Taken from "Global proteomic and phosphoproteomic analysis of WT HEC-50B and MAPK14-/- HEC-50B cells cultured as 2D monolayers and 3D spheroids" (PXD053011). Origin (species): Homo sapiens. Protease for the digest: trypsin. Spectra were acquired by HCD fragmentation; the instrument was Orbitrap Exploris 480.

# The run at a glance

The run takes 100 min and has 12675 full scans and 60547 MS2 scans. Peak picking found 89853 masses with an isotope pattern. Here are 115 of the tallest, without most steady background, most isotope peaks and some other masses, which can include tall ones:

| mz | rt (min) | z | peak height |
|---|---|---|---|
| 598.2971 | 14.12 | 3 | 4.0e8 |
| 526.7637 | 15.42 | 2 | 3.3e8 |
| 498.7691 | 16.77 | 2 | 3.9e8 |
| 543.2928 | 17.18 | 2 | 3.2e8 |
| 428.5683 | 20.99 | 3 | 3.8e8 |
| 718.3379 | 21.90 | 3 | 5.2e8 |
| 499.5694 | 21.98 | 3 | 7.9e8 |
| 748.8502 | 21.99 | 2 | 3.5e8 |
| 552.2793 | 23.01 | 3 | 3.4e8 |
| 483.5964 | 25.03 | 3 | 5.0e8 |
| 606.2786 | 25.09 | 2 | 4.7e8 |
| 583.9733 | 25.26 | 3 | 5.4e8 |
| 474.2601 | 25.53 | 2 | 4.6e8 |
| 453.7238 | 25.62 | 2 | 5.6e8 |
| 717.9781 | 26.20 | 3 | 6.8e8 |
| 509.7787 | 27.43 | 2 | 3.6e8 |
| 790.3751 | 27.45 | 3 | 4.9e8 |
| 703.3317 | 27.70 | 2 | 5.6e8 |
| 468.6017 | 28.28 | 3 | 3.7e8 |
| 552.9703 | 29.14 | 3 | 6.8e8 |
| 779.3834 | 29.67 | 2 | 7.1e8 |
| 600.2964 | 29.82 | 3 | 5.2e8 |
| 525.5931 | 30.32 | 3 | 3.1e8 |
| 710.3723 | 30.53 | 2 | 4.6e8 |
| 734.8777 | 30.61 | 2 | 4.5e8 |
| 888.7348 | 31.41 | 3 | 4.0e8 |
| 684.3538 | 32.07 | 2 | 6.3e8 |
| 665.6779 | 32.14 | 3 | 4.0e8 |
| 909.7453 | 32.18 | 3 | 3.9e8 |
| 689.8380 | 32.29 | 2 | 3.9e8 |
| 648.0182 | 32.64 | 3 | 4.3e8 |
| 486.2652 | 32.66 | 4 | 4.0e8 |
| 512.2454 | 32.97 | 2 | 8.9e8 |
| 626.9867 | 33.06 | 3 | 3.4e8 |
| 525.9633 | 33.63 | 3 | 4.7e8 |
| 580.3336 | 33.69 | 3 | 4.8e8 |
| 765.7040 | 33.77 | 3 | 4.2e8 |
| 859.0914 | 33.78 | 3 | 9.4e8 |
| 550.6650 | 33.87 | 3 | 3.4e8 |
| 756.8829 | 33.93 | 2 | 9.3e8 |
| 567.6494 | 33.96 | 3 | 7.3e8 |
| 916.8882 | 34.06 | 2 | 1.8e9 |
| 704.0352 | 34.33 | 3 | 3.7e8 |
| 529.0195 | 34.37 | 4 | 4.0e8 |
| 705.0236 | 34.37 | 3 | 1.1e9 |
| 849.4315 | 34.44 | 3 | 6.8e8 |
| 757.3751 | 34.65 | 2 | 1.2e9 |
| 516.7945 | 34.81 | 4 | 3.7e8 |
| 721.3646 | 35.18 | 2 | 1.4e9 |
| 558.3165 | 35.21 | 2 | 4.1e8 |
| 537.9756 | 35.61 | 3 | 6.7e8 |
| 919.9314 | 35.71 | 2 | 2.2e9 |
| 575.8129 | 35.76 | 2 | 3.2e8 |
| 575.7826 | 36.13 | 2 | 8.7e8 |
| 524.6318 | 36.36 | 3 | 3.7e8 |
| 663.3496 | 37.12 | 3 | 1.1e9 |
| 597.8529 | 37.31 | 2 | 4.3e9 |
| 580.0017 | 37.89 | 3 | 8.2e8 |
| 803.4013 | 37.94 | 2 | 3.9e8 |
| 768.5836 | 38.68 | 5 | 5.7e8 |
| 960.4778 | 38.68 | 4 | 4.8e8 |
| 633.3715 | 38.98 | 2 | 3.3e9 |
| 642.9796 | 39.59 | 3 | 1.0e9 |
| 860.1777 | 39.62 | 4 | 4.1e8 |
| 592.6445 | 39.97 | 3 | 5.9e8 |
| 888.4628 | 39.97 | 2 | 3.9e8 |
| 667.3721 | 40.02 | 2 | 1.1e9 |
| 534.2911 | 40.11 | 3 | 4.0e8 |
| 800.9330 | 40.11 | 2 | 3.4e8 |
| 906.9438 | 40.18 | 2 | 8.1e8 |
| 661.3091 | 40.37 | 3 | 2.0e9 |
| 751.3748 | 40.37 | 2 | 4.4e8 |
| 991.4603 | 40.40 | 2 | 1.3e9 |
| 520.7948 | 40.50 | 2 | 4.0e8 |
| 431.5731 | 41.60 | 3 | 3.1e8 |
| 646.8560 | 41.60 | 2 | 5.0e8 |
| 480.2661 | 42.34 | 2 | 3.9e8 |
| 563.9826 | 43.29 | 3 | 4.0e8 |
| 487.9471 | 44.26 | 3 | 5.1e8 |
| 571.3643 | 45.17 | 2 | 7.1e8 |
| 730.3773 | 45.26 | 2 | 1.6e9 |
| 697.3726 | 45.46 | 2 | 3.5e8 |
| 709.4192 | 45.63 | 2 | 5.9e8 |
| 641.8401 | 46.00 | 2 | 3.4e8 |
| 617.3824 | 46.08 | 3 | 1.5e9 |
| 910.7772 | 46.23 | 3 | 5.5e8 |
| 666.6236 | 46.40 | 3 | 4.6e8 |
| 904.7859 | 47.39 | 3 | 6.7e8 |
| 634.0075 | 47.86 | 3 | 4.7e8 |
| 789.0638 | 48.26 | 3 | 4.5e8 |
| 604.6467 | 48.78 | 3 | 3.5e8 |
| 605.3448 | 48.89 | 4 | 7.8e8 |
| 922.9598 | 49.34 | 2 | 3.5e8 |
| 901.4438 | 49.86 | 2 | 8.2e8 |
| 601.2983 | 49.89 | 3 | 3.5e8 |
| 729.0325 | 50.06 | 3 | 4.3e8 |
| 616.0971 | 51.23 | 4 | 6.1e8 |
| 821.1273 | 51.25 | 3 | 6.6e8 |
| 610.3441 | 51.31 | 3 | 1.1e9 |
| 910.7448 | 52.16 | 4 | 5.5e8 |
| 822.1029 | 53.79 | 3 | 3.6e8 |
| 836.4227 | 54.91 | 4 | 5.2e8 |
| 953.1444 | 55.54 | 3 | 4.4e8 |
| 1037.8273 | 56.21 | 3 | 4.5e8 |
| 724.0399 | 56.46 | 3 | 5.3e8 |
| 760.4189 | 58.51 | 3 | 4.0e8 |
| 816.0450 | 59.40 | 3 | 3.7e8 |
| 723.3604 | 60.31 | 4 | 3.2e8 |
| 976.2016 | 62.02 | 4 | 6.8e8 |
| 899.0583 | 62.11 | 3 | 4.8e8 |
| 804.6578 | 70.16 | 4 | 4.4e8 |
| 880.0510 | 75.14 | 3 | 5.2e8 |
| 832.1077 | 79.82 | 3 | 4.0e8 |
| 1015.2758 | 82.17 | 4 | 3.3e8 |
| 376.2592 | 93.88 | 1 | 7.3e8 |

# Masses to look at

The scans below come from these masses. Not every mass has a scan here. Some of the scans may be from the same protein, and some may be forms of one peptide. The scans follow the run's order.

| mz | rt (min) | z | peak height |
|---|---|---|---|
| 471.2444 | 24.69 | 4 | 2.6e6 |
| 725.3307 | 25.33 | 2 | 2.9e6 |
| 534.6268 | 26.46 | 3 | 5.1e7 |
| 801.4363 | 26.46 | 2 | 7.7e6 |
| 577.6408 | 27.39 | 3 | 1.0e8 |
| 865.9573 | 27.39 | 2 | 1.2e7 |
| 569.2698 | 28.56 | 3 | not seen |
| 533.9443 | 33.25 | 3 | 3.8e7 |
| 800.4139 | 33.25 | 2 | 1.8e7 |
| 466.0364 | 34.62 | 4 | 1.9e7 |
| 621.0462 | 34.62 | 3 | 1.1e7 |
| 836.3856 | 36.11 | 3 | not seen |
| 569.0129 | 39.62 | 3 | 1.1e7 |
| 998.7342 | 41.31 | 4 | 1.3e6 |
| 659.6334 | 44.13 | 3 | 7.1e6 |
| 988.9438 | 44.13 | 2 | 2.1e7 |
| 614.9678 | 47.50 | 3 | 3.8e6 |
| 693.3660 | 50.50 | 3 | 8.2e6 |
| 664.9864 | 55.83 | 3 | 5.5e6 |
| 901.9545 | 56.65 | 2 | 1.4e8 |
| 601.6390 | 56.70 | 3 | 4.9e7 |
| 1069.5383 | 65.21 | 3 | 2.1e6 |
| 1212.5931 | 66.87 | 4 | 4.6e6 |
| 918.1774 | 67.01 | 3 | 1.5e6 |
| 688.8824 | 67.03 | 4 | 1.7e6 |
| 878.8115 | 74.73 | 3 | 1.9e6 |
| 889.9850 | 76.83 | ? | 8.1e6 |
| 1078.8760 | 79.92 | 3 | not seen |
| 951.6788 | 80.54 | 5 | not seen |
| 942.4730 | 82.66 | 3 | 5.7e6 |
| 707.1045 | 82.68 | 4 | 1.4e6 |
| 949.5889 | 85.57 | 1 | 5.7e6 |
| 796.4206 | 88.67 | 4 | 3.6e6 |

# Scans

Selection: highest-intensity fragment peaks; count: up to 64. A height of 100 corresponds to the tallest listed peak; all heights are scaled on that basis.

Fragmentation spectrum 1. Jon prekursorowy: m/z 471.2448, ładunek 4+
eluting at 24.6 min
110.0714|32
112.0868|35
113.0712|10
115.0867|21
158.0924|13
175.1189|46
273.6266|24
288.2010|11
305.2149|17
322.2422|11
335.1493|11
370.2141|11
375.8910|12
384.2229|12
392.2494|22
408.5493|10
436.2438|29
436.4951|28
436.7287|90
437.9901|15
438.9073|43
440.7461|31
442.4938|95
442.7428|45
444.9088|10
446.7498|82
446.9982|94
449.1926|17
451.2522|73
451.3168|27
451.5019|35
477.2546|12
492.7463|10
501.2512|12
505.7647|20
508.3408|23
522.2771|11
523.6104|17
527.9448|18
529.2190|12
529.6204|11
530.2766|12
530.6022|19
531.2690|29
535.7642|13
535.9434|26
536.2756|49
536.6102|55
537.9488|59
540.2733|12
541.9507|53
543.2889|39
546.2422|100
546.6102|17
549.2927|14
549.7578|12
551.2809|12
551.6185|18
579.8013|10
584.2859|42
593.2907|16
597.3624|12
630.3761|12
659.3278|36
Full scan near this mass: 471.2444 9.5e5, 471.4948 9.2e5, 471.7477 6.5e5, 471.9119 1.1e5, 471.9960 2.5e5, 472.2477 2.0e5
Labelled peaks: 175.1189 [y1] | 335.1493 [y2] | 449.1926 [y3] | 546.2422 [y4] | 273.6266 [y4++] | 659.3278 [y5] | 436.7287 [y7++] | 501.2512 [y8++] | 408.5493 [b7+++] | 158.0924 [y1-NH3] | 529.2190 [y4-NH3] | 535.7642 [y9-H3PO4++] | 584.2859 [y10-H3PO4++] | 392.2494 [b4-H3PO4++] | 446.7498 [prec-H3PO4++++] | 112.0868 [R-NH3 immonium] | 305.2149 [whole tag] | 446.9982 [prec-H3PO4++++ iso1]
Best match: [TMTpro]-RRPS[Phospho]EGRLPNC[Carbamidomethyl]R (99%)

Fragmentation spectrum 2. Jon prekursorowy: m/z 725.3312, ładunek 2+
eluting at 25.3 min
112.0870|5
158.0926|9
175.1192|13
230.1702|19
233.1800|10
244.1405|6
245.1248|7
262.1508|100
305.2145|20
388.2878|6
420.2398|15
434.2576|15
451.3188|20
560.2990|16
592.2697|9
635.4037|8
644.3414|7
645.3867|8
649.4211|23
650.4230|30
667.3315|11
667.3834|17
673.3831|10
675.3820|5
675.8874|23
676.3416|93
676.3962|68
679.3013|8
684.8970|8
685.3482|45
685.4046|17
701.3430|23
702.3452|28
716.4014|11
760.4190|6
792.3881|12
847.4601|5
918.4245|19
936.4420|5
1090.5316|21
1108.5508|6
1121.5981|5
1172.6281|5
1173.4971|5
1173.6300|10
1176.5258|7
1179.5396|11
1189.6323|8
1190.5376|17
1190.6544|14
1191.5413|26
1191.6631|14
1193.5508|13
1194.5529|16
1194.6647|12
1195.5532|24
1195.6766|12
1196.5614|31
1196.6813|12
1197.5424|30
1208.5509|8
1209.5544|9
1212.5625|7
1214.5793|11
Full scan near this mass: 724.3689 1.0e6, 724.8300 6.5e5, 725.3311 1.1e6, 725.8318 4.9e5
Labelled peaks: 175.1192 [y1] | 262.1508 [y2] | 592.2697 [y5] | 679.3013 [y6] | 792.3881 [y7] | 434.2576 [b1] | 158.0926 [y1-NH3] | 244.1405 [y2-H2O] | 245.1248 [y2-NH3] | 918.4245 [y9-H3PO4] | 560.2990 [b3-H3PO4] | 673.3831 [b4-H3PO4] | 760.4190 [b5-H3PO4] | 1090.5316 [b8-H3PO4] | 676.3416 [prec-H3PO4++] | 112.0870 [R-NH3 immonium] | 305.2145 [whole tag]
Best match: [TMTpro]-EGS[Phospho]LSSQDSR (99%)

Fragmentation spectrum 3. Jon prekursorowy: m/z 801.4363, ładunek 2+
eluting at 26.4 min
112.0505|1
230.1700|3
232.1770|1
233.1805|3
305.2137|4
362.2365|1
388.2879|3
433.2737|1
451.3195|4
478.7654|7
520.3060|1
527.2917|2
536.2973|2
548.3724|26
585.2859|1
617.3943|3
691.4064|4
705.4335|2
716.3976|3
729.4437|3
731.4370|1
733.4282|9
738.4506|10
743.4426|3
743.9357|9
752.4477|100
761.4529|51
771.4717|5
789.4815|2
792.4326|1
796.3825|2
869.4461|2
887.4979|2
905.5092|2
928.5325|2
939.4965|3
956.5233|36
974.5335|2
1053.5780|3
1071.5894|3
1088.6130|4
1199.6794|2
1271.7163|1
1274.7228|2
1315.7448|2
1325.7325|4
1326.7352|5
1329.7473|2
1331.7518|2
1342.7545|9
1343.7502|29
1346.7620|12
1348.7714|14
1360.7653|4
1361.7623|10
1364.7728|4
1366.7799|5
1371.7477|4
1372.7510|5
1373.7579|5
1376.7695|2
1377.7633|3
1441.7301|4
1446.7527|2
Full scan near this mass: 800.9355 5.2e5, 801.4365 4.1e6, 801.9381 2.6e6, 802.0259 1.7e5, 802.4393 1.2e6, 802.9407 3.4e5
Labelled peaks: 451.3195 [y1] | 548.3724 [y2] | 869.4461 [y5] | 362.2365 [b1] | 433.2737 [b2] | 520.3060 [b3] | 733.4282 [b5] | 887.4979 [b7] | 617.3943 [y3-H3PO4] | 771.4717 [y5-H3PO4] | 716.3976 [b5-NH3] | 956.5233 [b8-H3PO4] | 478.7654 [b8-H3PO4++] | 1053.5780 [b9-H3PO4] | 527.2917 [b9-H3PO4++] | 705.4335 [a5] | 752.4477 [prec-H3PO4++] | 792.4326 [prec-H2O++] | 305.2137 [whole tag]
Best match: [TMTpro]-GASGRPGS[Phospho]PK[TMTpro] (99%)

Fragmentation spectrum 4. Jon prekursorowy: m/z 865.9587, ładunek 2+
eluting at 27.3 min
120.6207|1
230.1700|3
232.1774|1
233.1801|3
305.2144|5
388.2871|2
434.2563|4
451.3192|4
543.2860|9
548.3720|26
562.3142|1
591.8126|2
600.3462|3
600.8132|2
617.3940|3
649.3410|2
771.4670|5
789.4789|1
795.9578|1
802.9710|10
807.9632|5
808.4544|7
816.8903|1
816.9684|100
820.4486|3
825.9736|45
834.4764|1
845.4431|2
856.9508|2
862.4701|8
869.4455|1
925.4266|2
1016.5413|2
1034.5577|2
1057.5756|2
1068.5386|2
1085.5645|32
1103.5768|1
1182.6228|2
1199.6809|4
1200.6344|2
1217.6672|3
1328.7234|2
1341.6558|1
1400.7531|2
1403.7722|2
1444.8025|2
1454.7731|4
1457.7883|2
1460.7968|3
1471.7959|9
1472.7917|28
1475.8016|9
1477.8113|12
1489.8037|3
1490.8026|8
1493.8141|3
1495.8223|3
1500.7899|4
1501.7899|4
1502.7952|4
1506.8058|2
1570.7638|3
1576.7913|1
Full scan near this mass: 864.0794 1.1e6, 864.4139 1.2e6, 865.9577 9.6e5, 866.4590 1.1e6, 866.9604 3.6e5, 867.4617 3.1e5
Against scan 3, the neutral mass is about 129.04 Da heavier. The peaks in common include scan 3's y1, y2 and y5. Moved by the same mass: scan 3's b2 to 562.3142 (b3 here), b3 to 649.3410 (b4 here), b5 to 862.4701 (b6 here), b7 to 1016.5413 (b8 here).
Labelled peaks: 451.3192 [y1] | 548.3720 [y2] | 869.4455 [y5] | 434.2563 [b1] | 562.3142 [b3] | 649.3410 [b4] | 862.4701 [b6] | 1016.5413 [b8] | 617.3940 [y3-H3PO4] | 771.4670 [y5-H3PO4] | 1199.6809 [y10-H3PO4] | 600.3462 [y10-H3PO4++] | 845.4431 [b6-NH3] | 1085.5645 [b9-H3PO4] | 543.2860 [b9-H3PO4++] | 1182.6228 [b10-H3PO4] | 591.8126 [b10-H3PO4++] | 834.4764 [a6] | 816.9684 [prec-H3PO4++] | 856.9508 [prec-H2O++] | 305.2144 [whole tag]
Best match: [TMTpro]-EGASGRPGS[Phospho]PK[TMTpro] (99%)

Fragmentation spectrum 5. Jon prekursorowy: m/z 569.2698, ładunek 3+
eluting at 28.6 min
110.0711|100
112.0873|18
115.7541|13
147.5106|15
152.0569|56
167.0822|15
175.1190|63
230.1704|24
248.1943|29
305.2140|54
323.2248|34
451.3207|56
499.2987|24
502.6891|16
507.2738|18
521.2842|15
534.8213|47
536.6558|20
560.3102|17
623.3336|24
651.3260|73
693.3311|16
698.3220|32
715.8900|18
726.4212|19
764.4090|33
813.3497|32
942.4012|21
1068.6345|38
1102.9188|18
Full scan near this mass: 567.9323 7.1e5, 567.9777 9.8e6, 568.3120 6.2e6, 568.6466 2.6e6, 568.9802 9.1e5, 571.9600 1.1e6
Labelled peaks: 175.1190 [y1] | 698.3220 [y6] | 813.3497 [y7] | 507.2738 [b2] | 651.3260 [b4] | 764.4090 [b5] | 623.3336 [a4] | 110.0711 [H immonium] | 112.0873 [R-NH3 immonium] | 305.2140 [whole tag]
Best match: [TMTpro]-SDGSLEDGDDVHR (90%)

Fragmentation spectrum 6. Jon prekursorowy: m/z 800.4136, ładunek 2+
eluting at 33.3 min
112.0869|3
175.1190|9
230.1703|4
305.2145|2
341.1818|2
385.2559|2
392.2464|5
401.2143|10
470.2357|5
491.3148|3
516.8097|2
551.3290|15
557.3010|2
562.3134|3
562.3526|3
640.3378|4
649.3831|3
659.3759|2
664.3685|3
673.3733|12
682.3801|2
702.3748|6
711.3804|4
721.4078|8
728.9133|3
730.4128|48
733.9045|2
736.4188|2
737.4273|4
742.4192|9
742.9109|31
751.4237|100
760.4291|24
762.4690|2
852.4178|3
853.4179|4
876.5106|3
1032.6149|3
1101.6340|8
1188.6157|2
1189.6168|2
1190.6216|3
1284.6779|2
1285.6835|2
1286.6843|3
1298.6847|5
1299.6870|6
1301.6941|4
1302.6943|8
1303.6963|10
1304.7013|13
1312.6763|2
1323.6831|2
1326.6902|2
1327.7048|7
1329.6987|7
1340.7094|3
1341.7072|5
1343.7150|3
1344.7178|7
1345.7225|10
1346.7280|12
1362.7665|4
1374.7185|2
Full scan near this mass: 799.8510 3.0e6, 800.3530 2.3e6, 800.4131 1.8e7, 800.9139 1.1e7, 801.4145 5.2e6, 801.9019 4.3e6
Labelled peaks: 175.1190 [y1] | 401.2143 [y3] | 392.2464 [b1] | 491.3148 [b2] | 562.3526 [b3] | 649.3831 [b4] | 762.4690 [b5] | 876.5106 [b6] | 1032.6149 [b7] | 516.8097 [b7++] | 470.2357 [y4-H3PO4] | 1101.6340 [b8-H3PO4] | 664.3685 [b10-H3PO4++] | 751.4237 [prec-H3PO4++] | 112.0869 [R-NH3 immonium] | 305.2145 [whole tag]
Best match: [TMTpro]-SVASLNRS[Phospho]PER (99%)

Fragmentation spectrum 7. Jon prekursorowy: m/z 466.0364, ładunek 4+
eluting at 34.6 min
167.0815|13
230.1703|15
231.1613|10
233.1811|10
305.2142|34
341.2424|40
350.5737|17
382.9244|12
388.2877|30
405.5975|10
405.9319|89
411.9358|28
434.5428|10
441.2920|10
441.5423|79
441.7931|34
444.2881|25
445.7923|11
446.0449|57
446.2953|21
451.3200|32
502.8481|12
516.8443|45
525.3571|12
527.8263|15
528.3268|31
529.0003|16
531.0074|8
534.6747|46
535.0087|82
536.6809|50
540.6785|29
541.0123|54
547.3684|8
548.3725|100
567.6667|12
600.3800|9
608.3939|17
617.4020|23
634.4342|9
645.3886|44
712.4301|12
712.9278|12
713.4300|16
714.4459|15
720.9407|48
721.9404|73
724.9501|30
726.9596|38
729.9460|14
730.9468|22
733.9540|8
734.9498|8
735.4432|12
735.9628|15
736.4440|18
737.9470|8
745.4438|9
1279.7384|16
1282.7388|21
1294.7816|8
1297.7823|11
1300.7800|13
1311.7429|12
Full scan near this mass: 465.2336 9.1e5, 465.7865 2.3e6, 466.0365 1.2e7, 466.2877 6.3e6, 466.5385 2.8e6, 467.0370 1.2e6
Labelled peaks: 451.3200 [y1] | 548.3725 [y2] | 231.1613 [b1++] | 617.4020 [b3] | 525.3571 [b4++] | 350.5737 [b4+++] | 382.9244 [b5+++] | 714.4459 [y4-H3PO4] | 600.3800 [b3-NH3] | 516.8443 [b4-NH3++] | 608.3939 [b6-H3PO4++] | 441.5423 [prec-H3PO4++++] | 305.2142 [whole tag] | 441.7931 [prec-H3PO4++++ iso1]
Best match: [TMTpro]-RVGK[TMTpro]PS[Phospho]PK[TMTpro] (99%)

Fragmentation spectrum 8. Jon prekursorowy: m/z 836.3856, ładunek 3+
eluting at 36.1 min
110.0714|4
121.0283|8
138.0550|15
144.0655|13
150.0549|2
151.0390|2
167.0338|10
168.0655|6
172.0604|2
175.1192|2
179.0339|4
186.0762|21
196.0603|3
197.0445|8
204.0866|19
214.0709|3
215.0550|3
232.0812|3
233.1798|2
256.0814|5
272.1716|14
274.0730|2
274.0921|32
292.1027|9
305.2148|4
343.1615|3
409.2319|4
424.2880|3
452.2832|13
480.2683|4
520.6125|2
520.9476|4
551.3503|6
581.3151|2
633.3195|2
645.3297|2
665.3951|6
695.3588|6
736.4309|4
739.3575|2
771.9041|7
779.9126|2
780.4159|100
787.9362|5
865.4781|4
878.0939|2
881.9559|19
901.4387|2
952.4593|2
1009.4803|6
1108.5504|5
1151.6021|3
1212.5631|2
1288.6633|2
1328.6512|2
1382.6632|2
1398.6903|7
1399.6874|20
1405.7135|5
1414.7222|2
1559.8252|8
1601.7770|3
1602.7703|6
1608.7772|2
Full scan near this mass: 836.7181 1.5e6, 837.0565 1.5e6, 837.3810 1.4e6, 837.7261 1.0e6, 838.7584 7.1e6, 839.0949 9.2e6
Labelled peaks: 175.1192 [y1] | 272.1716 [y2] | 409.2319 [y3] | 480.2683 [y4] | 581.3151 [y5] | 695.3588 [y6] | 952.4593 [y9] | 1009.4803 [y10] | 1108.5504 [y11] | 452.2832 [b1] | 551.3503 [b2] | 665.3951 [b4] | 736.4309 [b5] | 865.4781 [b6] | 1151.6021 [b9] | 1288.6633 [b10] | 424.2880 [a1] | 138.0550 [oxonium HexNAc fragment] | 144.0655 [oxonium HexNAc fragment] | 168.0655 [oxonium HexNAc-2H2O] | 186.0762 [oxonium HexNAc-H2O] | 204.0866 [oxonium HexNAc] | 274.0921 [oxonium NeuAc-H2O] | 292.1027 [oxonium NeuAc] | 520.6125 [Y0+++] | 780.4159 [Y0++] | 881.9559 [Y1++] | 1559.8252 [Y0] | 110.0714 [H immonium] | 305.2148 [whole tag] | 520.9476 [Y0+++ iso1]
Best match: [TMTpro]-FVGGAENT[Glycan:O-HexNAc1Hex1NeuAc2]AHPR (90%)

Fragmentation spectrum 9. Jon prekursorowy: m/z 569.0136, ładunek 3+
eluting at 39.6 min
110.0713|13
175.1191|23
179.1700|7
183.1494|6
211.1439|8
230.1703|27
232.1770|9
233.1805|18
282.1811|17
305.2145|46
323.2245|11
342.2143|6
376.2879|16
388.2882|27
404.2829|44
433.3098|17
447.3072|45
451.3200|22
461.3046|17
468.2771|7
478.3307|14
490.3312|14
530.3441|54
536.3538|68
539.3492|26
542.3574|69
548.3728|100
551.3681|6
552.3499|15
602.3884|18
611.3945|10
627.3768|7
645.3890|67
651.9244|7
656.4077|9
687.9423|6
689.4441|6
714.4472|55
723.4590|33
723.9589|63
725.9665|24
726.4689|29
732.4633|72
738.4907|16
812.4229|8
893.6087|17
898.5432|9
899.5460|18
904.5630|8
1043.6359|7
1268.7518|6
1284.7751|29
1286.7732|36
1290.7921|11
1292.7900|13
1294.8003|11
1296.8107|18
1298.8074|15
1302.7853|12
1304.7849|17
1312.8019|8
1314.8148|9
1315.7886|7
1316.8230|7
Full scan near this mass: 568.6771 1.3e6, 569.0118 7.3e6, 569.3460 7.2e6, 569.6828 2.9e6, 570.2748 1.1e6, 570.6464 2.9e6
Compared with scan 7, the neutral mass is about 156.10 Da lighter. Recurring here: scan 7's y1 and y2. Shifted by that mass, divided by the ion's charge: scan 7's b3 to 461.3046 (b2 here), b4++ to 447.3072 (b3++ here).
Labelled peaks: 451.3200 [y1] | 548.3728 [y2] | 812.4229 [y4] | 404.2829 [b1] | 461.3046 [b2] | 893.6087 [b3] | 447.3072 [b3++] | 714.4472 [y4-H3PO4] | 602.3884 [y6-H3PO4++] | 530.3441 [b5-H3PO4++] | 376.2879 [a1] | 433.3098 [a2] | 536.3538 [prec-H3PO4+++] | 305.2145 [whole tag]
Best match: [TMTpro]-VGK[TMTpro]PS[Phospho]PK[TMTpro] (99%)

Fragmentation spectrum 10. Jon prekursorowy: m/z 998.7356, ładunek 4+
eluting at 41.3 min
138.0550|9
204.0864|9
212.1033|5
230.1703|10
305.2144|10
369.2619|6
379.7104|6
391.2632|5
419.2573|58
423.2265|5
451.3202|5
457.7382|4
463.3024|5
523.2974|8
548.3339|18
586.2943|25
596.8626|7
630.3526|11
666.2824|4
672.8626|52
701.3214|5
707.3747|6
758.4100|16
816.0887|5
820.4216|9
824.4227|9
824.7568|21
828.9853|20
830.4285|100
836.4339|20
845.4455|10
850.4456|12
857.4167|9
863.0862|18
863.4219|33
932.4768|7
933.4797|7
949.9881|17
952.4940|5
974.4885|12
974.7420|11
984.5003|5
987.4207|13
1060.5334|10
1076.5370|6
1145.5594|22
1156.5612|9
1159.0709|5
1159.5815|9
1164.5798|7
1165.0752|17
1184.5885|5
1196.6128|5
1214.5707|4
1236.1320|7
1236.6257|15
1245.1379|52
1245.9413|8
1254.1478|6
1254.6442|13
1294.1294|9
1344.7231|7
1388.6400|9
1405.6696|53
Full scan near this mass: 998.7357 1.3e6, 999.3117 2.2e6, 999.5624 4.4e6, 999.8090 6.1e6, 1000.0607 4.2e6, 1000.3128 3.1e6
Labelled peaks: 586.2943 [y5] | 701.3214 [y6] | 1344.7231 [y9] | 672.8626 [y9++] | 1294.1294 [y20++] | 863.0862 [y20+++] | 419.2573 [b1] | 630.3526 [b3] | 758.4100 [b4] | 845.4455 [b5] | 932.4768 [b6] | 1060.5334 [b7] | 1405.6696 [b10] | 707.3747 [y10-H3PO4++] | 820.4216 [y12-H3PO4++] | 1196.6128 [y19-H3PO4++] | 1245.1379 [y20-H3PO4++] | 1388.6400 [b10-NH3] | 391.2632 [a1] | 212.1033 [PN internal] | 523.2974 [PPTAR internal] | 305.2144 [whole tag] | 863.4219 [y20+++ iso1] | 933.4797 [b6 iso1]
Best match: [TMTpro]-NPNQSSQVMDPPTARPTEPES[Phospho]PK[TMTpro]NDREGPQ (90%)

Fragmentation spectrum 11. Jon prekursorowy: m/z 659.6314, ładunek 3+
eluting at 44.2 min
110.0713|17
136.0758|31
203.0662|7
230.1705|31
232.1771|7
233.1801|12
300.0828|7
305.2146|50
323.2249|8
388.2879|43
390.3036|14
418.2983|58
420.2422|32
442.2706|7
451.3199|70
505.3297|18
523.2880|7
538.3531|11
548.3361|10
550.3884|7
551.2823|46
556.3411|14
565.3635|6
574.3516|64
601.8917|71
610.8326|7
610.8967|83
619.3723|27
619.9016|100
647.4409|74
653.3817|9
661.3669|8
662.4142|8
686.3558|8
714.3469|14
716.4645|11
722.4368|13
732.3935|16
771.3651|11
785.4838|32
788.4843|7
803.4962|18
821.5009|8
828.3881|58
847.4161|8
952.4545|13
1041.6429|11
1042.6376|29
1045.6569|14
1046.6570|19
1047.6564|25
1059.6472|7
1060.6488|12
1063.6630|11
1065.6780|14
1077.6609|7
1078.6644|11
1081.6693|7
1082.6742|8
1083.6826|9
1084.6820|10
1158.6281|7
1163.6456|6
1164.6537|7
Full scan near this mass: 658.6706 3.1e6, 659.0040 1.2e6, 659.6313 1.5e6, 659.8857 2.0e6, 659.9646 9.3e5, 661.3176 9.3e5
Labelled peaks: 653.3817 [y3] | 420.2422 [b1] | 551.2823 [b2] | 714.3469 [b3] | 771.3651 [b4] | 828.3881 [b5] | 203.0662 [y2-H2O] | 952.4545 [y6-H3PO4] | 523.2880 [a2] | 686.3558 [a3] | 136.0758 [Y immonium] | 305.2146 [whole tag]
Best match: [TMTpro]-DMYGGVDS[Phospho]DK[TMTpro]DS (99%)

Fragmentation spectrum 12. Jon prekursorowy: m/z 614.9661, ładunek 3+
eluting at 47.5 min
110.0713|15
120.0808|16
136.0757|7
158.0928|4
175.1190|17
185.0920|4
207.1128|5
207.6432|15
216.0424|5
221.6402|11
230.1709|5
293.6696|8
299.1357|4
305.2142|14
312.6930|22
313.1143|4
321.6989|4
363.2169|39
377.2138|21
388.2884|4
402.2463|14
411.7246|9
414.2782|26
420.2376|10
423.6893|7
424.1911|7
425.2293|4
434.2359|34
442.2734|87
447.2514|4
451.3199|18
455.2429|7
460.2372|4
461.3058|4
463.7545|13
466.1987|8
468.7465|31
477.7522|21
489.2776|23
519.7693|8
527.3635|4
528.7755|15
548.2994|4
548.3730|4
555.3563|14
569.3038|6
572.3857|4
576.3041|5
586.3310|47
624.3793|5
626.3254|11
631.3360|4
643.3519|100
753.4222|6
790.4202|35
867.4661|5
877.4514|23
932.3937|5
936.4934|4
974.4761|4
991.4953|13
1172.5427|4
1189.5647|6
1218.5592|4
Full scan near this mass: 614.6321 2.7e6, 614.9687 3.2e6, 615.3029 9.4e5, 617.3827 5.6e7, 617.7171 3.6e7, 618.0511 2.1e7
Labelled peaks: 175.1190 [y1] | 402.2463 [y4] | 489.2776 [y5] | 586.3310 [y6] | 293.6696 [y6++] | 643.3519 [y7] | 790.4202 [y8] | 877.4514 [y9] | 991.4953 [y10] | 442.2734 [b1] | 221.6402 [b1++] | 555.3563 [b2] | 158.0928 [y1-NH3] | 569.3038 [y6-NH3] | 626.3254 [y7-NH3] | 974.4761 [y10-NH3] | 1189.5647 [y12-H3PO4] | 624.3793 [b3-H3PO4] | 312.6930 [b3-H3PO4++] | 753.4222 [b4-H3PO4] | 377.2138 [b4-H3PO4++] | 867.4661 [b5-H3PO4] | 434.2359 [b5-H3PO4++] | 477.7522 [b6-H3PO4++] | 414.2782 [a1] | 527.3635 [a2] | 185.0920 [PS internal] | 299.1357 [GPSG internal] | 110.0713 [H immonium] | 120.0808 [F immonium] | 305.2142 [whole tag]
Best match: [TMTpro]-HIS[Phospho]ENSFGPSGGLR isolated at M+1 (99%)

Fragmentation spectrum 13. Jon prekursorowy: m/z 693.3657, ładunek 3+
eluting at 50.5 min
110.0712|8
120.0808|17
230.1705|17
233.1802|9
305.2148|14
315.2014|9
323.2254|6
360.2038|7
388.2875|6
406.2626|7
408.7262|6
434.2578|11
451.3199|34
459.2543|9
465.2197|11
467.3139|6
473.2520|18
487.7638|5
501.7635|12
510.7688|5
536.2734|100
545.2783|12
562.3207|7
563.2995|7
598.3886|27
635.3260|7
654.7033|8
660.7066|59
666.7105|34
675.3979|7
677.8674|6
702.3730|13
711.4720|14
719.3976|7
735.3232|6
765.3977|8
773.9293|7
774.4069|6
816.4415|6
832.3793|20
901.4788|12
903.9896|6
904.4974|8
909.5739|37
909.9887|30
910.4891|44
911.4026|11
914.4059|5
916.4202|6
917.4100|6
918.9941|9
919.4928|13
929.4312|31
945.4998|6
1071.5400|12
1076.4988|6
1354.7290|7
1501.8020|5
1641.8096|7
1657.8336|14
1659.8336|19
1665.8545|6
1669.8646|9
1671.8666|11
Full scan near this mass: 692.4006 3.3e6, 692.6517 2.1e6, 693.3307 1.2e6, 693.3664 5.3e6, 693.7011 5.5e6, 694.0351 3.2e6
Labelled peaks: 451.3199 [y1] | 598.3886 [y2] | 711.4720 [y3] | 909.5739 [y5] | 434.2578 [b1] | 563.2995 [b2] | 719.3976 [b3] | 360.2038 [b3++] | 408.7262 [b4++] | 945.4998 [b5] | 473.2520 [b5++] | 501.7635 [b6++] | 773.9293 [y11-H3PO4++] | 702.3730 [b3-NH3] | 1071.5400 [b7-H3PO4] | 536.2734 [b7-H3PO4++] | 635.3260 [b9-H3PO4++] | 765.3977 [b11-H3PO4++] | 406.2626 [a1] | 660.7066 [prec-H3PO4+++] | 120.0808 [F immonium] | 305.2148 [whole tag]
Best match: [TMTpro]-EERPEGS[Phospho]PTLFK[TMTpro] (99%)

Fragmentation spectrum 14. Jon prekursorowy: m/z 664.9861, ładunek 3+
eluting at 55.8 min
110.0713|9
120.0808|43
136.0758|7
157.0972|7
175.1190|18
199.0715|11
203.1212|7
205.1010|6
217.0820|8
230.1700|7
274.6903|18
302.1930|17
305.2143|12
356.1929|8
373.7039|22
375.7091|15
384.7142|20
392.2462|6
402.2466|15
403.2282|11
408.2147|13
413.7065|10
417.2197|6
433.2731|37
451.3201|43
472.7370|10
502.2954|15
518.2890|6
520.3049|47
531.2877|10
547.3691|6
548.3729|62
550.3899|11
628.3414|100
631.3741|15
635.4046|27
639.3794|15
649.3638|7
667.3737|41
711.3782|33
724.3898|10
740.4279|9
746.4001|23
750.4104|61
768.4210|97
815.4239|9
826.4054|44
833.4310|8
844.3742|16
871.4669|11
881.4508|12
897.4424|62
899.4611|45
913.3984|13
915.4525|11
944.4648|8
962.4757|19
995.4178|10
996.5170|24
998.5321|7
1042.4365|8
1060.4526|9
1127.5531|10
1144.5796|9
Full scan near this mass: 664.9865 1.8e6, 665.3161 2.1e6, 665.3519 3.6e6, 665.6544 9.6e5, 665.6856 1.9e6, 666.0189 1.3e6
Labelled peaks: 175.1190 [y1] | 402.2466 [y3] | 531.2877 [y4] | 628.3414 [y5] | 995.4178 [y8] | 433.2731 [b1] | 520.3049 [b2] | 667.3737 [b3] | 768.4210 [b4] | 899.4611 [b5] | 998.5321 [b6] | 711.3782 [y6-H3PO4] | 356.1929 [y6-H3PO4++] | 826.4054 [y7-H3PO4] | 413.7065 [y7-H3PO4++] | 897.4424 [y8-H3PO4] | 996.5170 [y9-H3PO4] | 1127.5531 [y10-H3PO4] | 502.2954 [b2-H2O] | 649.3638 [b3-H2O] | 750.4104 [b4-H2O] | 881.4508 [b5-H2O] | 639.3794 [a3] | 740.4279 [a4] | 871.4669 [a5] | 120.0808 [F immonium] | 305.2143 [whole tag]
Best match: [TMTpro]-QSFTMVADT[Phospho]PENLR (99%)

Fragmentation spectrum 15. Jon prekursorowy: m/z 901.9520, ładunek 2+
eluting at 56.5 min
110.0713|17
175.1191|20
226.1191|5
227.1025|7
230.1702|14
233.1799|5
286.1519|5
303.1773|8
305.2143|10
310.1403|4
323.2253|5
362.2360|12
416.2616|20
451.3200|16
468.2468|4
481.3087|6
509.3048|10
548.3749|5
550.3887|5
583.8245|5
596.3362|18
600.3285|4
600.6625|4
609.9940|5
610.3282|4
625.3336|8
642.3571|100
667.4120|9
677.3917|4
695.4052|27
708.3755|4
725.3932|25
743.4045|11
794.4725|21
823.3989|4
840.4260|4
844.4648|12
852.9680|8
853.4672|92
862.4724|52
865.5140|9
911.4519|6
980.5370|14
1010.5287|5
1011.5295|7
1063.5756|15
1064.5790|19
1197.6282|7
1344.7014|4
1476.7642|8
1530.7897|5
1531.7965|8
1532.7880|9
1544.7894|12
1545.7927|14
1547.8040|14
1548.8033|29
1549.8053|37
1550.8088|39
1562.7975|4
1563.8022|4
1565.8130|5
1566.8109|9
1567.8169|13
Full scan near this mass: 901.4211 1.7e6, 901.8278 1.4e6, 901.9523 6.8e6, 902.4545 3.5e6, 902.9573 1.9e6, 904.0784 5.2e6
Labelled peaks: 175.1191 [y1] | 303.1773 [y2] | 416.2616 [y3] | 642.3571 [y5] | 362.2360 [b1] | 509.3048 [b2] | 596.3362 [b3] | 695.4052 [b4] | 794.4725 [b5] | 865.5140 [b6] | 980.5370 [b7] | 286.1519 [y2-NH3] | 625.3336 [y5-NH3] | 725.3932 [y6-H3PO4] | 840.4260 [y7-H3PO4] | 911.4519 [y8-H3PO4] | 1010.5287 [y9-H3PO4] | 677.3917 [b4-H2O] | 1063.5756 [b8-H3PO4] | 481.3087 [a2] | 667.4120 [a4] | 852.9680 [prec-H3PO4++] | 468.2468 [PELQ internal] | 305.2143 [whole tag] | 1064.5790 [b8-H3PO4 iso1]
Best match: [TMTpro]-GFSVVADT[Phospho]PELQR (99%)

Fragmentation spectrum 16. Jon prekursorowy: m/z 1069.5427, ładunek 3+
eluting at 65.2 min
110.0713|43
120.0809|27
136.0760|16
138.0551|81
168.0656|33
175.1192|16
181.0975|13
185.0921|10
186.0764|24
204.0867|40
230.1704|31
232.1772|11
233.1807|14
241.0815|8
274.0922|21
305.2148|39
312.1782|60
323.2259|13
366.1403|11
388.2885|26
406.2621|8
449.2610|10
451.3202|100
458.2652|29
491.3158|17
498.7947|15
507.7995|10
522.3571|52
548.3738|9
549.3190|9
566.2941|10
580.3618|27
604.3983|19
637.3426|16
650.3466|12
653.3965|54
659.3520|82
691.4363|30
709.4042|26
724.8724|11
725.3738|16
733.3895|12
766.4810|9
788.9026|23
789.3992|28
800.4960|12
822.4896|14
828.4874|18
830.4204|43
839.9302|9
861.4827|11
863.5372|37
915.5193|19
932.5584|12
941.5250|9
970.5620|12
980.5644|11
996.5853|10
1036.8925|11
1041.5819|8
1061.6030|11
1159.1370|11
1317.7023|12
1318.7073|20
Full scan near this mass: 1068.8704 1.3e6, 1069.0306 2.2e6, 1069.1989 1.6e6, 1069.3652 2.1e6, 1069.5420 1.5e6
Labelled peaks: none
Best match: unassigned

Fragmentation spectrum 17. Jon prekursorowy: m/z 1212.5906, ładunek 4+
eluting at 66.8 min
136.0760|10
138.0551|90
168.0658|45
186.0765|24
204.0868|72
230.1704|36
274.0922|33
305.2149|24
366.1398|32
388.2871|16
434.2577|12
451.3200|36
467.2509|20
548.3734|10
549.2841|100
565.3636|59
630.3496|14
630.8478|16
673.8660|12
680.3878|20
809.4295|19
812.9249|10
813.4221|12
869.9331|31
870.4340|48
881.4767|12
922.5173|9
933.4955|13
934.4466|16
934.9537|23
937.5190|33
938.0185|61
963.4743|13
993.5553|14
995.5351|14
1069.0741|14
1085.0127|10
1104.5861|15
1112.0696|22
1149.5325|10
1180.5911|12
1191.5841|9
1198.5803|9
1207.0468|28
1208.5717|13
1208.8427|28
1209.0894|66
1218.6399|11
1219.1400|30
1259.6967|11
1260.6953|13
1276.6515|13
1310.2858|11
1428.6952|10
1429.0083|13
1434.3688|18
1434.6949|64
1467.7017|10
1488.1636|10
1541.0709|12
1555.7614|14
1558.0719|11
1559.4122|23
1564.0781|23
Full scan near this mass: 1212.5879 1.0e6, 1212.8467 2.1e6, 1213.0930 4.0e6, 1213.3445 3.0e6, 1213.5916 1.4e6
Labelled peaks: 451.3200 [y1] | 565.3636 [y2] | 680.3878 [y3] | 809.4295 [y4] | 922.5173 [y5] | 993.5553 [y6] | 937.5190 [y14++] | 1218.6399 [y19++] | 434.2577 [b1] | 549.2841 [b2] | 933.4955 [b5] | 467.2509 [b5++] | 1259.6967 [b8] | 630.3496 [b8++] | 673.8660 [b9++] | 869.9331 [b12++] | 934.4466 [b13++] | 1104.5861 [y7-H2O] | 136.0760 [Y immonium] | 305.2149 [whole tag] | 630.8478 [b8++ iso1] | 870.4340 [b12++ iso1] | 934.9537 [b13++ iso1] | 938.0185 [y14++ iso1] | 1219.1400 [y19++ iso1] | 1260.6953 [b8 iso1]
Best match: [TMTpro]-EDIRDNIVSYNDEGGGEEDTQAFDIGTLRNPEAIEDNK[TMTpro] (90%)

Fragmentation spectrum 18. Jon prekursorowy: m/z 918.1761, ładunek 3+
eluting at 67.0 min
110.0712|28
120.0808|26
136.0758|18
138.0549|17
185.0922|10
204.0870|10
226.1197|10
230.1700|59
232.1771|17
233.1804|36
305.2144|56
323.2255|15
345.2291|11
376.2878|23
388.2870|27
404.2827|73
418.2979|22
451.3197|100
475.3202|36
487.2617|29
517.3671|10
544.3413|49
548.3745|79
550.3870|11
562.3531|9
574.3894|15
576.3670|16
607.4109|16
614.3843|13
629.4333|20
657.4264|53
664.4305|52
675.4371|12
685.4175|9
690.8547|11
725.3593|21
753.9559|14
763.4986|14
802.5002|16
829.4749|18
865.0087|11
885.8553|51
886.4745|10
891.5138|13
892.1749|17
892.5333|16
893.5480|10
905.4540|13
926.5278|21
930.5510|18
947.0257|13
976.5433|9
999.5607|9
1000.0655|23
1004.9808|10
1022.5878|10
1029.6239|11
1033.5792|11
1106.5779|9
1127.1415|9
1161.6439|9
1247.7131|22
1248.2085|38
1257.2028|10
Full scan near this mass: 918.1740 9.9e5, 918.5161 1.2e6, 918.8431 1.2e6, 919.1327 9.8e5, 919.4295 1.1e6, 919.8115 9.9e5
Labelled peaks: 451.3197 [y1] | 550.3870 [y2] | 607.4109 [y3] | 664.4305 [y4] | 763.4986 [y5] | 892.5333 [y6] | 865.0087 [y10++] | 999.5607 [y13++] | 404.2827 [b1] | 475.3202 [b2] | 544.3413 [b3-H3PO4] | 657.4264 [b4-H3PO4] | 926.5278 [b7-H3PO4] | 376.2878 [a1] | 120.0808 [F immonium] | 305.2144 [whole tag]
Best match: [TMTpro]-VAS[Phospho]LPGDFK[TMTpro]QEEVGGVK[TMTpro] (99%)

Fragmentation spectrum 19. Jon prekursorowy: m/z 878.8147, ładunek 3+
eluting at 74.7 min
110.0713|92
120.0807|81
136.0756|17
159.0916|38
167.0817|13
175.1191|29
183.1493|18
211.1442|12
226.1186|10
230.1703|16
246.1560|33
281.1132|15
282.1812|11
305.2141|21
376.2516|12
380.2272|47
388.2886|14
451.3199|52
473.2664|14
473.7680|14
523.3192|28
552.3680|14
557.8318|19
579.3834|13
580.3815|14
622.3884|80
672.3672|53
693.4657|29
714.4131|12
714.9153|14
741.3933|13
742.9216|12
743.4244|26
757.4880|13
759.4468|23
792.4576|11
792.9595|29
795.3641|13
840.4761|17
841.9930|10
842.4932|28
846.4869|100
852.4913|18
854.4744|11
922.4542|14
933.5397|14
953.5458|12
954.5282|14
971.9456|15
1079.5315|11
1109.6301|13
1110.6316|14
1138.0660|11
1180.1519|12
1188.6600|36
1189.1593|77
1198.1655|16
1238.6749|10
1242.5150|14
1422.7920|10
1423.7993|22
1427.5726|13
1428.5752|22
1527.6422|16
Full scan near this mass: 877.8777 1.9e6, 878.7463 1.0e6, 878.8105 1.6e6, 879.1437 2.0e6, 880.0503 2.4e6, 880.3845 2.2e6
Labelled peaks: 175.1191 [y1] | 246.1560 [y2] | 672.3672 [y6] | 557.8318 [b7++] | 714.4131 [b10++] | 742.9216 [b11++] | 792.4576 [b12++] | 841.9930 [b13++] | 741.3933 [y7-H3PO4] | 854.4744 [y8-H3PO4] | 953.5458 [y9-H3PO4] | 1109.6301 [y11-H3PO4] | 1238.6749 [y12-H3PO4] | 1422.7920 [y14-H3PO4] | 922.4542 [y17-NH3++] | 757.4880 [b4-NH3] | 305.2141 [whole tag] | 714.9153 [b10++ iso1] | 1110.6316 [y11-H3PO4 iso1]
Best match: [TMTpro]-LLSRPQDALEGVVLS[Phospho]PSLEAR (99%)

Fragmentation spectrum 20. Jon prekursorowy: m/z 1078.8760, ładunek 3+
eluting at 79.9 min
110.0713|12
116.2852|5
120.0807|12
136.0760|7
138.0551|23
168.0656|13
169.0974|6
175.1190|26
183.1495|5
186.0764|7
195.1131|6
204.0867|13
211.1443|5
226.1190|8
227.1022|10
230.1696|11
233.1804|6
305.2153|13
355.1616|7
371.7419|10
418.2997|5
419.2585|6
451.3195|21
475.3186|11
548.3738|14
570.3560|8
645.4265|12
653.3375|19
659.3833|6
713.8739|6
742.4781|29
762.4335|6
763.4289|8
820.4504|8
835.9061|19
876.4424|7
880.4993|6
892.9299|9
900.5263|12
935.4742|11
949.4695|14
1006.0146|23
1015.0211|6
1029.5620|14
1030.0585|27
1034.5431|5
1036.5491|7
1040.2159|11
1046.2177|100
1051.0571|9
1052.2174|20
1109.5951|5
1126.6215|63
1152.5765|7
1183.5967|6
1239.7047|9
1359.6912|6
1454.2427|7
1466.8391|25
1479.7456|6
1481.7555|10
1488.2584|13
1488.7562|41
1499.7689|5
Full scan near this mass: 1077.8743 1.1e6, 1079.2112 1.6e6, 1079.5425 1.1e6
Labelled peaks: 175.1190 [y1] | 659.3833 [y6] | 900.5263 [y8] | 1029.5620 [y9] | 1126.6215 [y10] | 1239.7047 [y11] | 1466.8391 [y13] | 1051.0571 [y18++] | 419.2585 [b1] | 763.4289 [b5] | 820.4504 [b6] | 1109.5951 [y10-NH3] | 1359.6912 [y25-H3PO4++] | 1183.5967 [b9-H3PO4] | 713.8739 [b11-H3PO4++] | 835.9061 [b13-H3PO4++] | 892.9299 [b14-H3PO4++] | 949.4695 [b15-H3PO4++] | 1006.0146 [b16-H3PO4++] | 1481.7555 [b25-H3PO4++] | 1046.2177 [prec-H3PO4+++] | 183.1495 [IP-CO internal] | 211.1443 [IP internal] | 227.1022 [PE internal] | 355.1616 [PEQ internal] | 120.0807 [F immonium] | 305.2153 [whole tag]
Best match: [TMTpro]-NSSGLGFS[Phospho]FSREDNLIPEQINASIVR (95%)

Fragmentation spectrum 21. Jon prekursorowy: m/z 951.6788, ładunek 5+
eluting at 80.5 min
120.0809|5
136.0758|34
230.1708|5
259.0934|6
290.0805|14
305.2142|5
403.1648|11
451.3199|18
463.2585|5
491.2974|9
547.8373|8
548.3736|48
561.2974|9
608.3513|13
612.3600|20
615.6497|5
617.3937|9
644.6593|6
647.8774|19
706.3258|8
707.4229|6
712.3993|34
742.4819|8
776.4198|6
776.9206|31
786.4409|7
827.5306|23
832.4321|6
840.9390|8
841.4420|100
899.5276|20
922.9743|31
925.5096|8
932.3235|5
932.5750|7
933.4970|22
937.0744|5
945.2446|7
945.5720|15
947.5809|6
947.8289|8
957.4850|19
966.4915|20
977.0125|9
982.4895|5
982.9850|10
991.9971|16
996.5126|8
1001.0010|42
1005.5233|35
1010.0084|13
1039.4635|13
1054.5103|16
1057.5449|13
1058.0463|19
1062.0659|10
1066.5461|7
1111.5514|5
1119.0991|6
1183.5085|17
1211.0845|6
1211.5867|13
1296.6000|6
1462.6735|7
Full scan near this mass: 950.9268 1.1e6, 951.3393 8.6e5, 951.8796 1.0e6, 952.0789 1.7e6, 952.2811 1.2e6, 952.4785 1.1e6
Labelled peaks: 451.3199 [y1] | 548.3736 [y2] | 925.5096 [y5] | 463.2585 [y5++] | 982.4895 [y14++] | 1054.5103 [y16++] | 491.2974 [b3++] | 547.8373 [b4++] | 612.3600 [b5++] | 647.8774 [b6++] | 712.3993 [b7++] | 776.9206 [b8++] | 841.4420 [b9++] | 922.9743 [b10++] | 966.4915 [b11++] | 1010.0084 [b12++] | 1066.5461 [b13++] | 1211.0845 [b15++] | 617.3937 [y3-H3PO4] | 827.5306 [y5-H3PO4] | 933.4970 [y14-H3PO4++] | 977.0125 [y15-H3PO4++] | 1005.5233 [y16-H3PO4++] | 1062.0659 [y17-H3PO4++] | 832.4321 [b9-H2O++] | 957.4850 [b11-H2O++] | 1001.0010 [b12-H2O++] | 1057.5449 [b13-H2O++] | 259.0934 [EE internal] | 290.0805 [C[Carbamidomethyl]E internal] | 403.1648 [LC[Carbamidomethyl]E internal] | 136.0758 [Y immonium] | 305.2142 [whole tag] | 982.9850 [y14++ iso1] | 1058.0463 [b13-H2O++ iso1] | 1211.5867 [b15++ iso1]
Best match: [TMTpro]-K[TMTpro]EDLEAEEEYSSLC[Carbamidomethyl]ELLGSPEQRPGMQDPLS[Phospho]PK[TMTpro] (99%)

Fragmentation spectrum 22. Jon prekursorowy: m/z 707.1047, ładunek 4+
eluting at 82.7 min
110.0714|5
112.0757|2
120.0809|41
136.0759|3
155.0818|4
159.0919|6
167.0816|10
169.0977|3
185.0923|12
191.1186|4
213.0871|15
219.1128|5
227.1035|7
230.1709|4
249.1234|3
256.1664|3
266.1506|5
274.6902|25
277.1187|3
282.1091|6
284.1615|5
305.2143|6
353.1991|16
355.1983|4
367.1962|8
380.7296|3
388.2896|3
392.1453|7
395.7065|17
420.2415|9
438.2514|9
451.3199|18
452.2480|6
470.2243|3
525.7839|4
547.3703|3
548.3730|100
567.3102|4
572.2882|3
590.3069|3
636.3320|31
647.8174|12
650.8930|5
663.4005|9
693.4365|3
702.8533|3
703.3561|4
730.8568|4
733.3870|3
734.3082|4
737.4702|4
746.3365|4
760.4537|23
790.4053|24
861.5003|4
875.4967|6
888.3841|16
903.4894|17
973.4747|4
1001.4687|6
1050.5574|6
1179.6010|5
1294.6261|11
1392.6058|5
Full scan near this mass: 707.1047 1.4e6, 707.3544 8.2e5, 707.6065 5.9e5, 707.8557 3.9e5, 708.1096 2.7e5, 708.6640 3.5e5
Labelled peaks: 451.3199 [y1] | 548.3730 [y2] | 274.6902 [y2++] | 663.4005 [y3] | 760.4537 [y4] | 380.7296 [y4++] | 861.5003 [y5] | 420.2415 [b1] | 567.3102 [b2] | 734.3082 [b3] | 888.3841 [b5] | 1001.4687 [b6] | 1392.6058 [b9] | 636.3320 [b3-H3PO4] | 733.3870 [b4-H3PO4] | 790.4053 [b5-H3PO4] | 903.4894 [b6-H3PO4] | 1050.5574 [b7-H3PO4] | 1179.6010 [b8-H3PO4] | 1294.6261 [b9-H3PO4] | 973.4747 [a6] | 702.8533 [prec-NH3++++] | 155.0818 [PG internal] | 167.0816 [PS-H2O internal] | 185.0923 [PS internal] | 191.1186 [AF-CO internal] | 213.0871 [DP internal] | 219.1128 [AF internal] | 249.1234 [FE-CO internal] | 266.1506 [PSV-H2O internal] | 277.1187 [FE internal] | 284.1615 [PSV internal] | 355.1983 [PSVA internal] | 392.1453 [FED internal] | 120.0809 [F immonium] | 305.2143 [whole tag]
Best match: [TMTpro]-DFS[Phospho]PGLFEDPSVAFATPDPK[TMTpro] (99%)

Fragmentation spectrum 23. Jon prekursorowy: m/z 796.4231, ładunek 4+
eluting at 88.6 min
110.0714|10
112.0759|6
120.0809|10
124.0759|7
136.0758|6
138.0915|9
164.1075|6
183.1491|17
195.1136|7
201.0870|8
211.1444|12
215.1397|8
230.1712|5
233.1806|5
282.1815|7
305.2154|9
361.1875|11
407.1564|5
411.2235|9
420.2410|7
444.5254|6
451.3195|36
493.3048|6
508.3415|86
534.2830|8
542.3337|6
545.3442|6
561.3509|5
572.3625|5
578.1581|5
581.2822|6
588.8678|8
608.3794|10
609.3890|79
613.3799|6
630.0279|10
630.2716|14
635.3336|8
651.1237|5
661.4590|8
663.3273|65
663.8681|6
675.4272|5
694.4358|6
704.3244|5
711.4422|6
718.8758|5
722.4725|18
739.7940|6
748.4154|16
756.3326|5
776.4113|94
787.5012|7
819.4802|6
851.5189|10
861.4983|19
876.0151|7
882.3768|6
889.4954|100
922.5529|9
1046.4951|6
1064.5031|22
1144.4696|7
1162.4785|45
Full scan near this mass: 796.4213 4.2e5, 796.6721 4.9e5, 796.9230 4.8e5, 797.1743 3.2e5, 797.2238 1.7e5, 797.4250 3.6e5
Labelled peaks: 451.3195 [y1] | 508.3415 [y2] | 609.3890 [y3] | 722.4725 [y4] | 851.5189 [y5] | 922.5529 [y6] | 420.2410 [b1] | 534.2830 [b2] | 663.3273 [b3] | 776.4113 [b4] | 889.4954 [b5] | 635.3336 [a3] | 748.4154 [a4] | 861.4983 [a5] | 183.1491 [LP-CO internal] | 195.1136 [PP internal] | 201.0870 [AE internal] | 211.1444 [LP internal] | 215.1397 [LT internal] | 282.1815 [PLA internal] | 407.1564 [GSFD internal] | 411.2235 [PLAE internal] | 120.0809 [F immonium] | 305.2154 [whole tag]
Best match: [TMTpro]-DNELLPPPS[Phospho]PSLGSFDPLAELTGK[TMTpro] (65%); [TMTpro]-DNELLPPPSPS[Phospho]LGSFDPLAELTGK[TMTpro] (15%); [TMTpro]-DNELLPPPSPSLGS[Phospho]FDPLAELTGK[TMTpro] (10%)
Positional isomers that this scan does not fully resolve.

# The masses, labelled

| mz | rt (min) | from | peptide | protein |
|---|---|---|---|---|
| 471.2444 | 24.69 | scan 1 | [TMTpro]-RRPS[Phospho]EGRLPNC[Carbamidomethyl]R | RAI1 |
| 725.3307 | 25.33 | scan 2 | [TMTpro]-EGS[Phospho]LSSQDSR | PTPN13 |
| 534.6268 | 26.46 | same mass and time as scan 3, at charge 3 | [TMTpro]-GASGRPGS[Phospho]PK[TMTpro] | TNIP1 |
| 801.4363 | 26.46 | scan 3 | [TMTpro]-GASGRPGS[Phospho]PK[TMTpro] | TNIP1 |
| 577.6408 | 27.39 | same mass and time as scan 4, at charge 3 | [TMTpro]-EGASGRPGS[Phospho]PK[TMTpro] | TNIP1 |
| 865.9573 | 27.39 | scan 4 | [TMTpro]-EGASGRPGS[Phospho]PK[TMTpro] | TNIP1 |
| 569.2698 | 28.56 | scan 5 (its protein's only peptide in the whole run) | [TMTpro]-SDGSLEDGDDVHR | SERINC1 (rests on one peptide) |
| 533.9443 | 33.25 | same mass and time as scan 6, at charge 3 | [TMTpro]-SVASLNRS[Phospho]PER | PTPN13 |
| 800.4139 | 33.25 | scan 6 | [TMTpro]-SVASLNRS[Phospho]PER | PTPN13 |
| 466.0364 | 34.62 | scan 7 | [TMTpro]-RVGK[TMTpro]PS[Phospho]PK[TMTpro] | RAI1 |
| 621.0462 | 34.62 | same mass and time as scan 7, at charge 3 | [TMTpro]-RVGK[TMTpro]PS[Phospho]PK[TMTpro] | RAI1 |
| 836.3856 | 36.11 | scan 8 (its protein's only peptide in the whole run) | [TMTpro]-FVGGAENT[Glycan:O-HexNAc1Hex1NeuAc2]AHPR | IGFBP5 (rests on one peptide) |
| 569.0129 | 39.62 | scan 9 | [TMTpro]-VGK[TMTpro]PS[Phospho]PK[TMTpro] | RAI1 |
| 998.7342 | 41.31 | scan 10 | [TMTpro]-NPNQSSQVMDPPTARPTEPES[Phospho]PK[TMTpro]NDREGPQ | TNIP1 |
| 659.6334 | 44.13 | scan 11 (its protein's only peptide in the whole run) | [TMTpro]-DMYGGVDS[Phospho]DK[TMTpro]DS | CDH6 (rests on one peptide) |
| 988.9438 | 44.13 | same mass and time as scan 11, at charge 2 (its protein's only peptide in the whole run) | [TMTpro]-DMYGGVDS[Phospho]DK[TMTpro]DS | CDH6 (rests on one peptide) |
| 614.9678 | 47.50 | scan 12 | [TMTpro]-HIS[Phospho]ENSFGPSGGLR isolated at M+1 | PTPN13 |
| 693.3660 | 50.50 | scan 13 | [TMTpro]-EERPEGS[Phospho]PTLFK[TMTpro] | RAI1 |
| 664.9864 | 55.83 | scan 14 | [TMTpro]-QSFTMVADT[Phospho]PENLR | LASP1 |
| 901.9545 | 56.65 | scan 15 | [TMTpro]-GFSVVADT[Phospho]PELQR | LASP1 |
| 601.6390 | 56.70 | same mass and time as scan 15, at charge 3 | [TMTpro]-GFSVVADT[Phospho]PELQR | LASP1 |
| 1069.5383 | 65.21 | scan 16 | not assigned | - |
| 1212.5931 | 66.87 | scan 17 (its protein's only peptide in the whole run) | [TMTpro]-EDIRDNIVSYNDEGGGEEDTQAFDIGTLRNPEAIEDNK[TMTpro] | CDH6 (rests on one peptide) |
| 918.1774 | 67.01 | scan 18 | [TMTpro]-VAS[Phospho]LPGDFK[TMTpro]QEEVGGVK[TMTpro] | RAI1 |
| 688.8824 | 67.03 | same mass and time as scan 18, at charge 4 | [TMTpro]-VAS[Phospho]LPGDFK[TMTpro]QEEVGGVK[TMTpro] | RAI1 |
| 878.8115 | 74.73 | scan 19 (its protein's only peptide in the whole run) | [TMTpro]-LLSRPQDALEGVVLS[Phospho]PSLEAR | ATAD3A (rests on one peptide) |
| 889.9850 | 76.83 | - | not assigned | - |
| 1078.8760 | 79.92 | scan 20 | [TMTpro]-NSSGLGFS[Phospho]FSREDNLIPEQINASIVR | PTPN13 |
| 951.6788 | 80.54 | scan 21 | [TMTpro]-K[TMTpro]EDLEAEEEYSSLC[Carbamidomethyl]ELLGSPEQRPGMQDPLS[Phospho]PK[TMTpro] | RAI1 |
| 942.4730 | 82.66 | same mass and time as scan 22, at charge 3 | [TMTpro]-DFS[Phospho]PGLFEDPSVAFATPDPK[TMTpro] | RAI1 |
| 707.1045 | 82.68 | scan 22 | [TMTpro]-DFS[Phospho]PGLFEDPSVAFATPDPK[TMTpro] | RAI1 |
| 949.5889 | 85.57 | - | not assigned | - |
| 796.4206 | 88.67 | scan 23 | [TMTpro]-DNELLPPPS[Phospho]PSLGSFDPLAELTGK[TMTpro] (site uncertain) | TNIP1 |

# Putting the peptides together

- Scans 1, 7, 9, 13, 18, 21 and 22: 7 peptides of Retinoic acid-induced protein 1 (RAI1, Q7Z5J4). These scans cover residues 681-700, 803-819, 862-894, 1097-1104, 1161-1172 and 1260-1271 of its 1906 residues.
- Scans 2, 6, 12 and 20: 4 peptides of Tyrosine-protein phosphatase non-receptor type 13 (PTPN13, Q12923). These scans cover residues 1026-1036, 1227-1250 and 1507-1532 of its 2485 residues.
- Scans 3, 4, 10 and 23: 4 peptides of TNFAIP3-interacting protein 1 (TNIP1, Q15025). These scans cover residues 69-92, 258-268 and 607-636 of its 636 residues.
- Scans 11 and 17: 2 peptides of Cadherin-6 (CDH6, P55285). These scans cover residues 650-687 and 779-790 of its 790 residues.
- Scans 14 and 15: 2 peptides of LIM and SH3 domain protein 1 (LASP1, Q14847). These scans cover residues 60-73 and 97-109 of its 261 residues.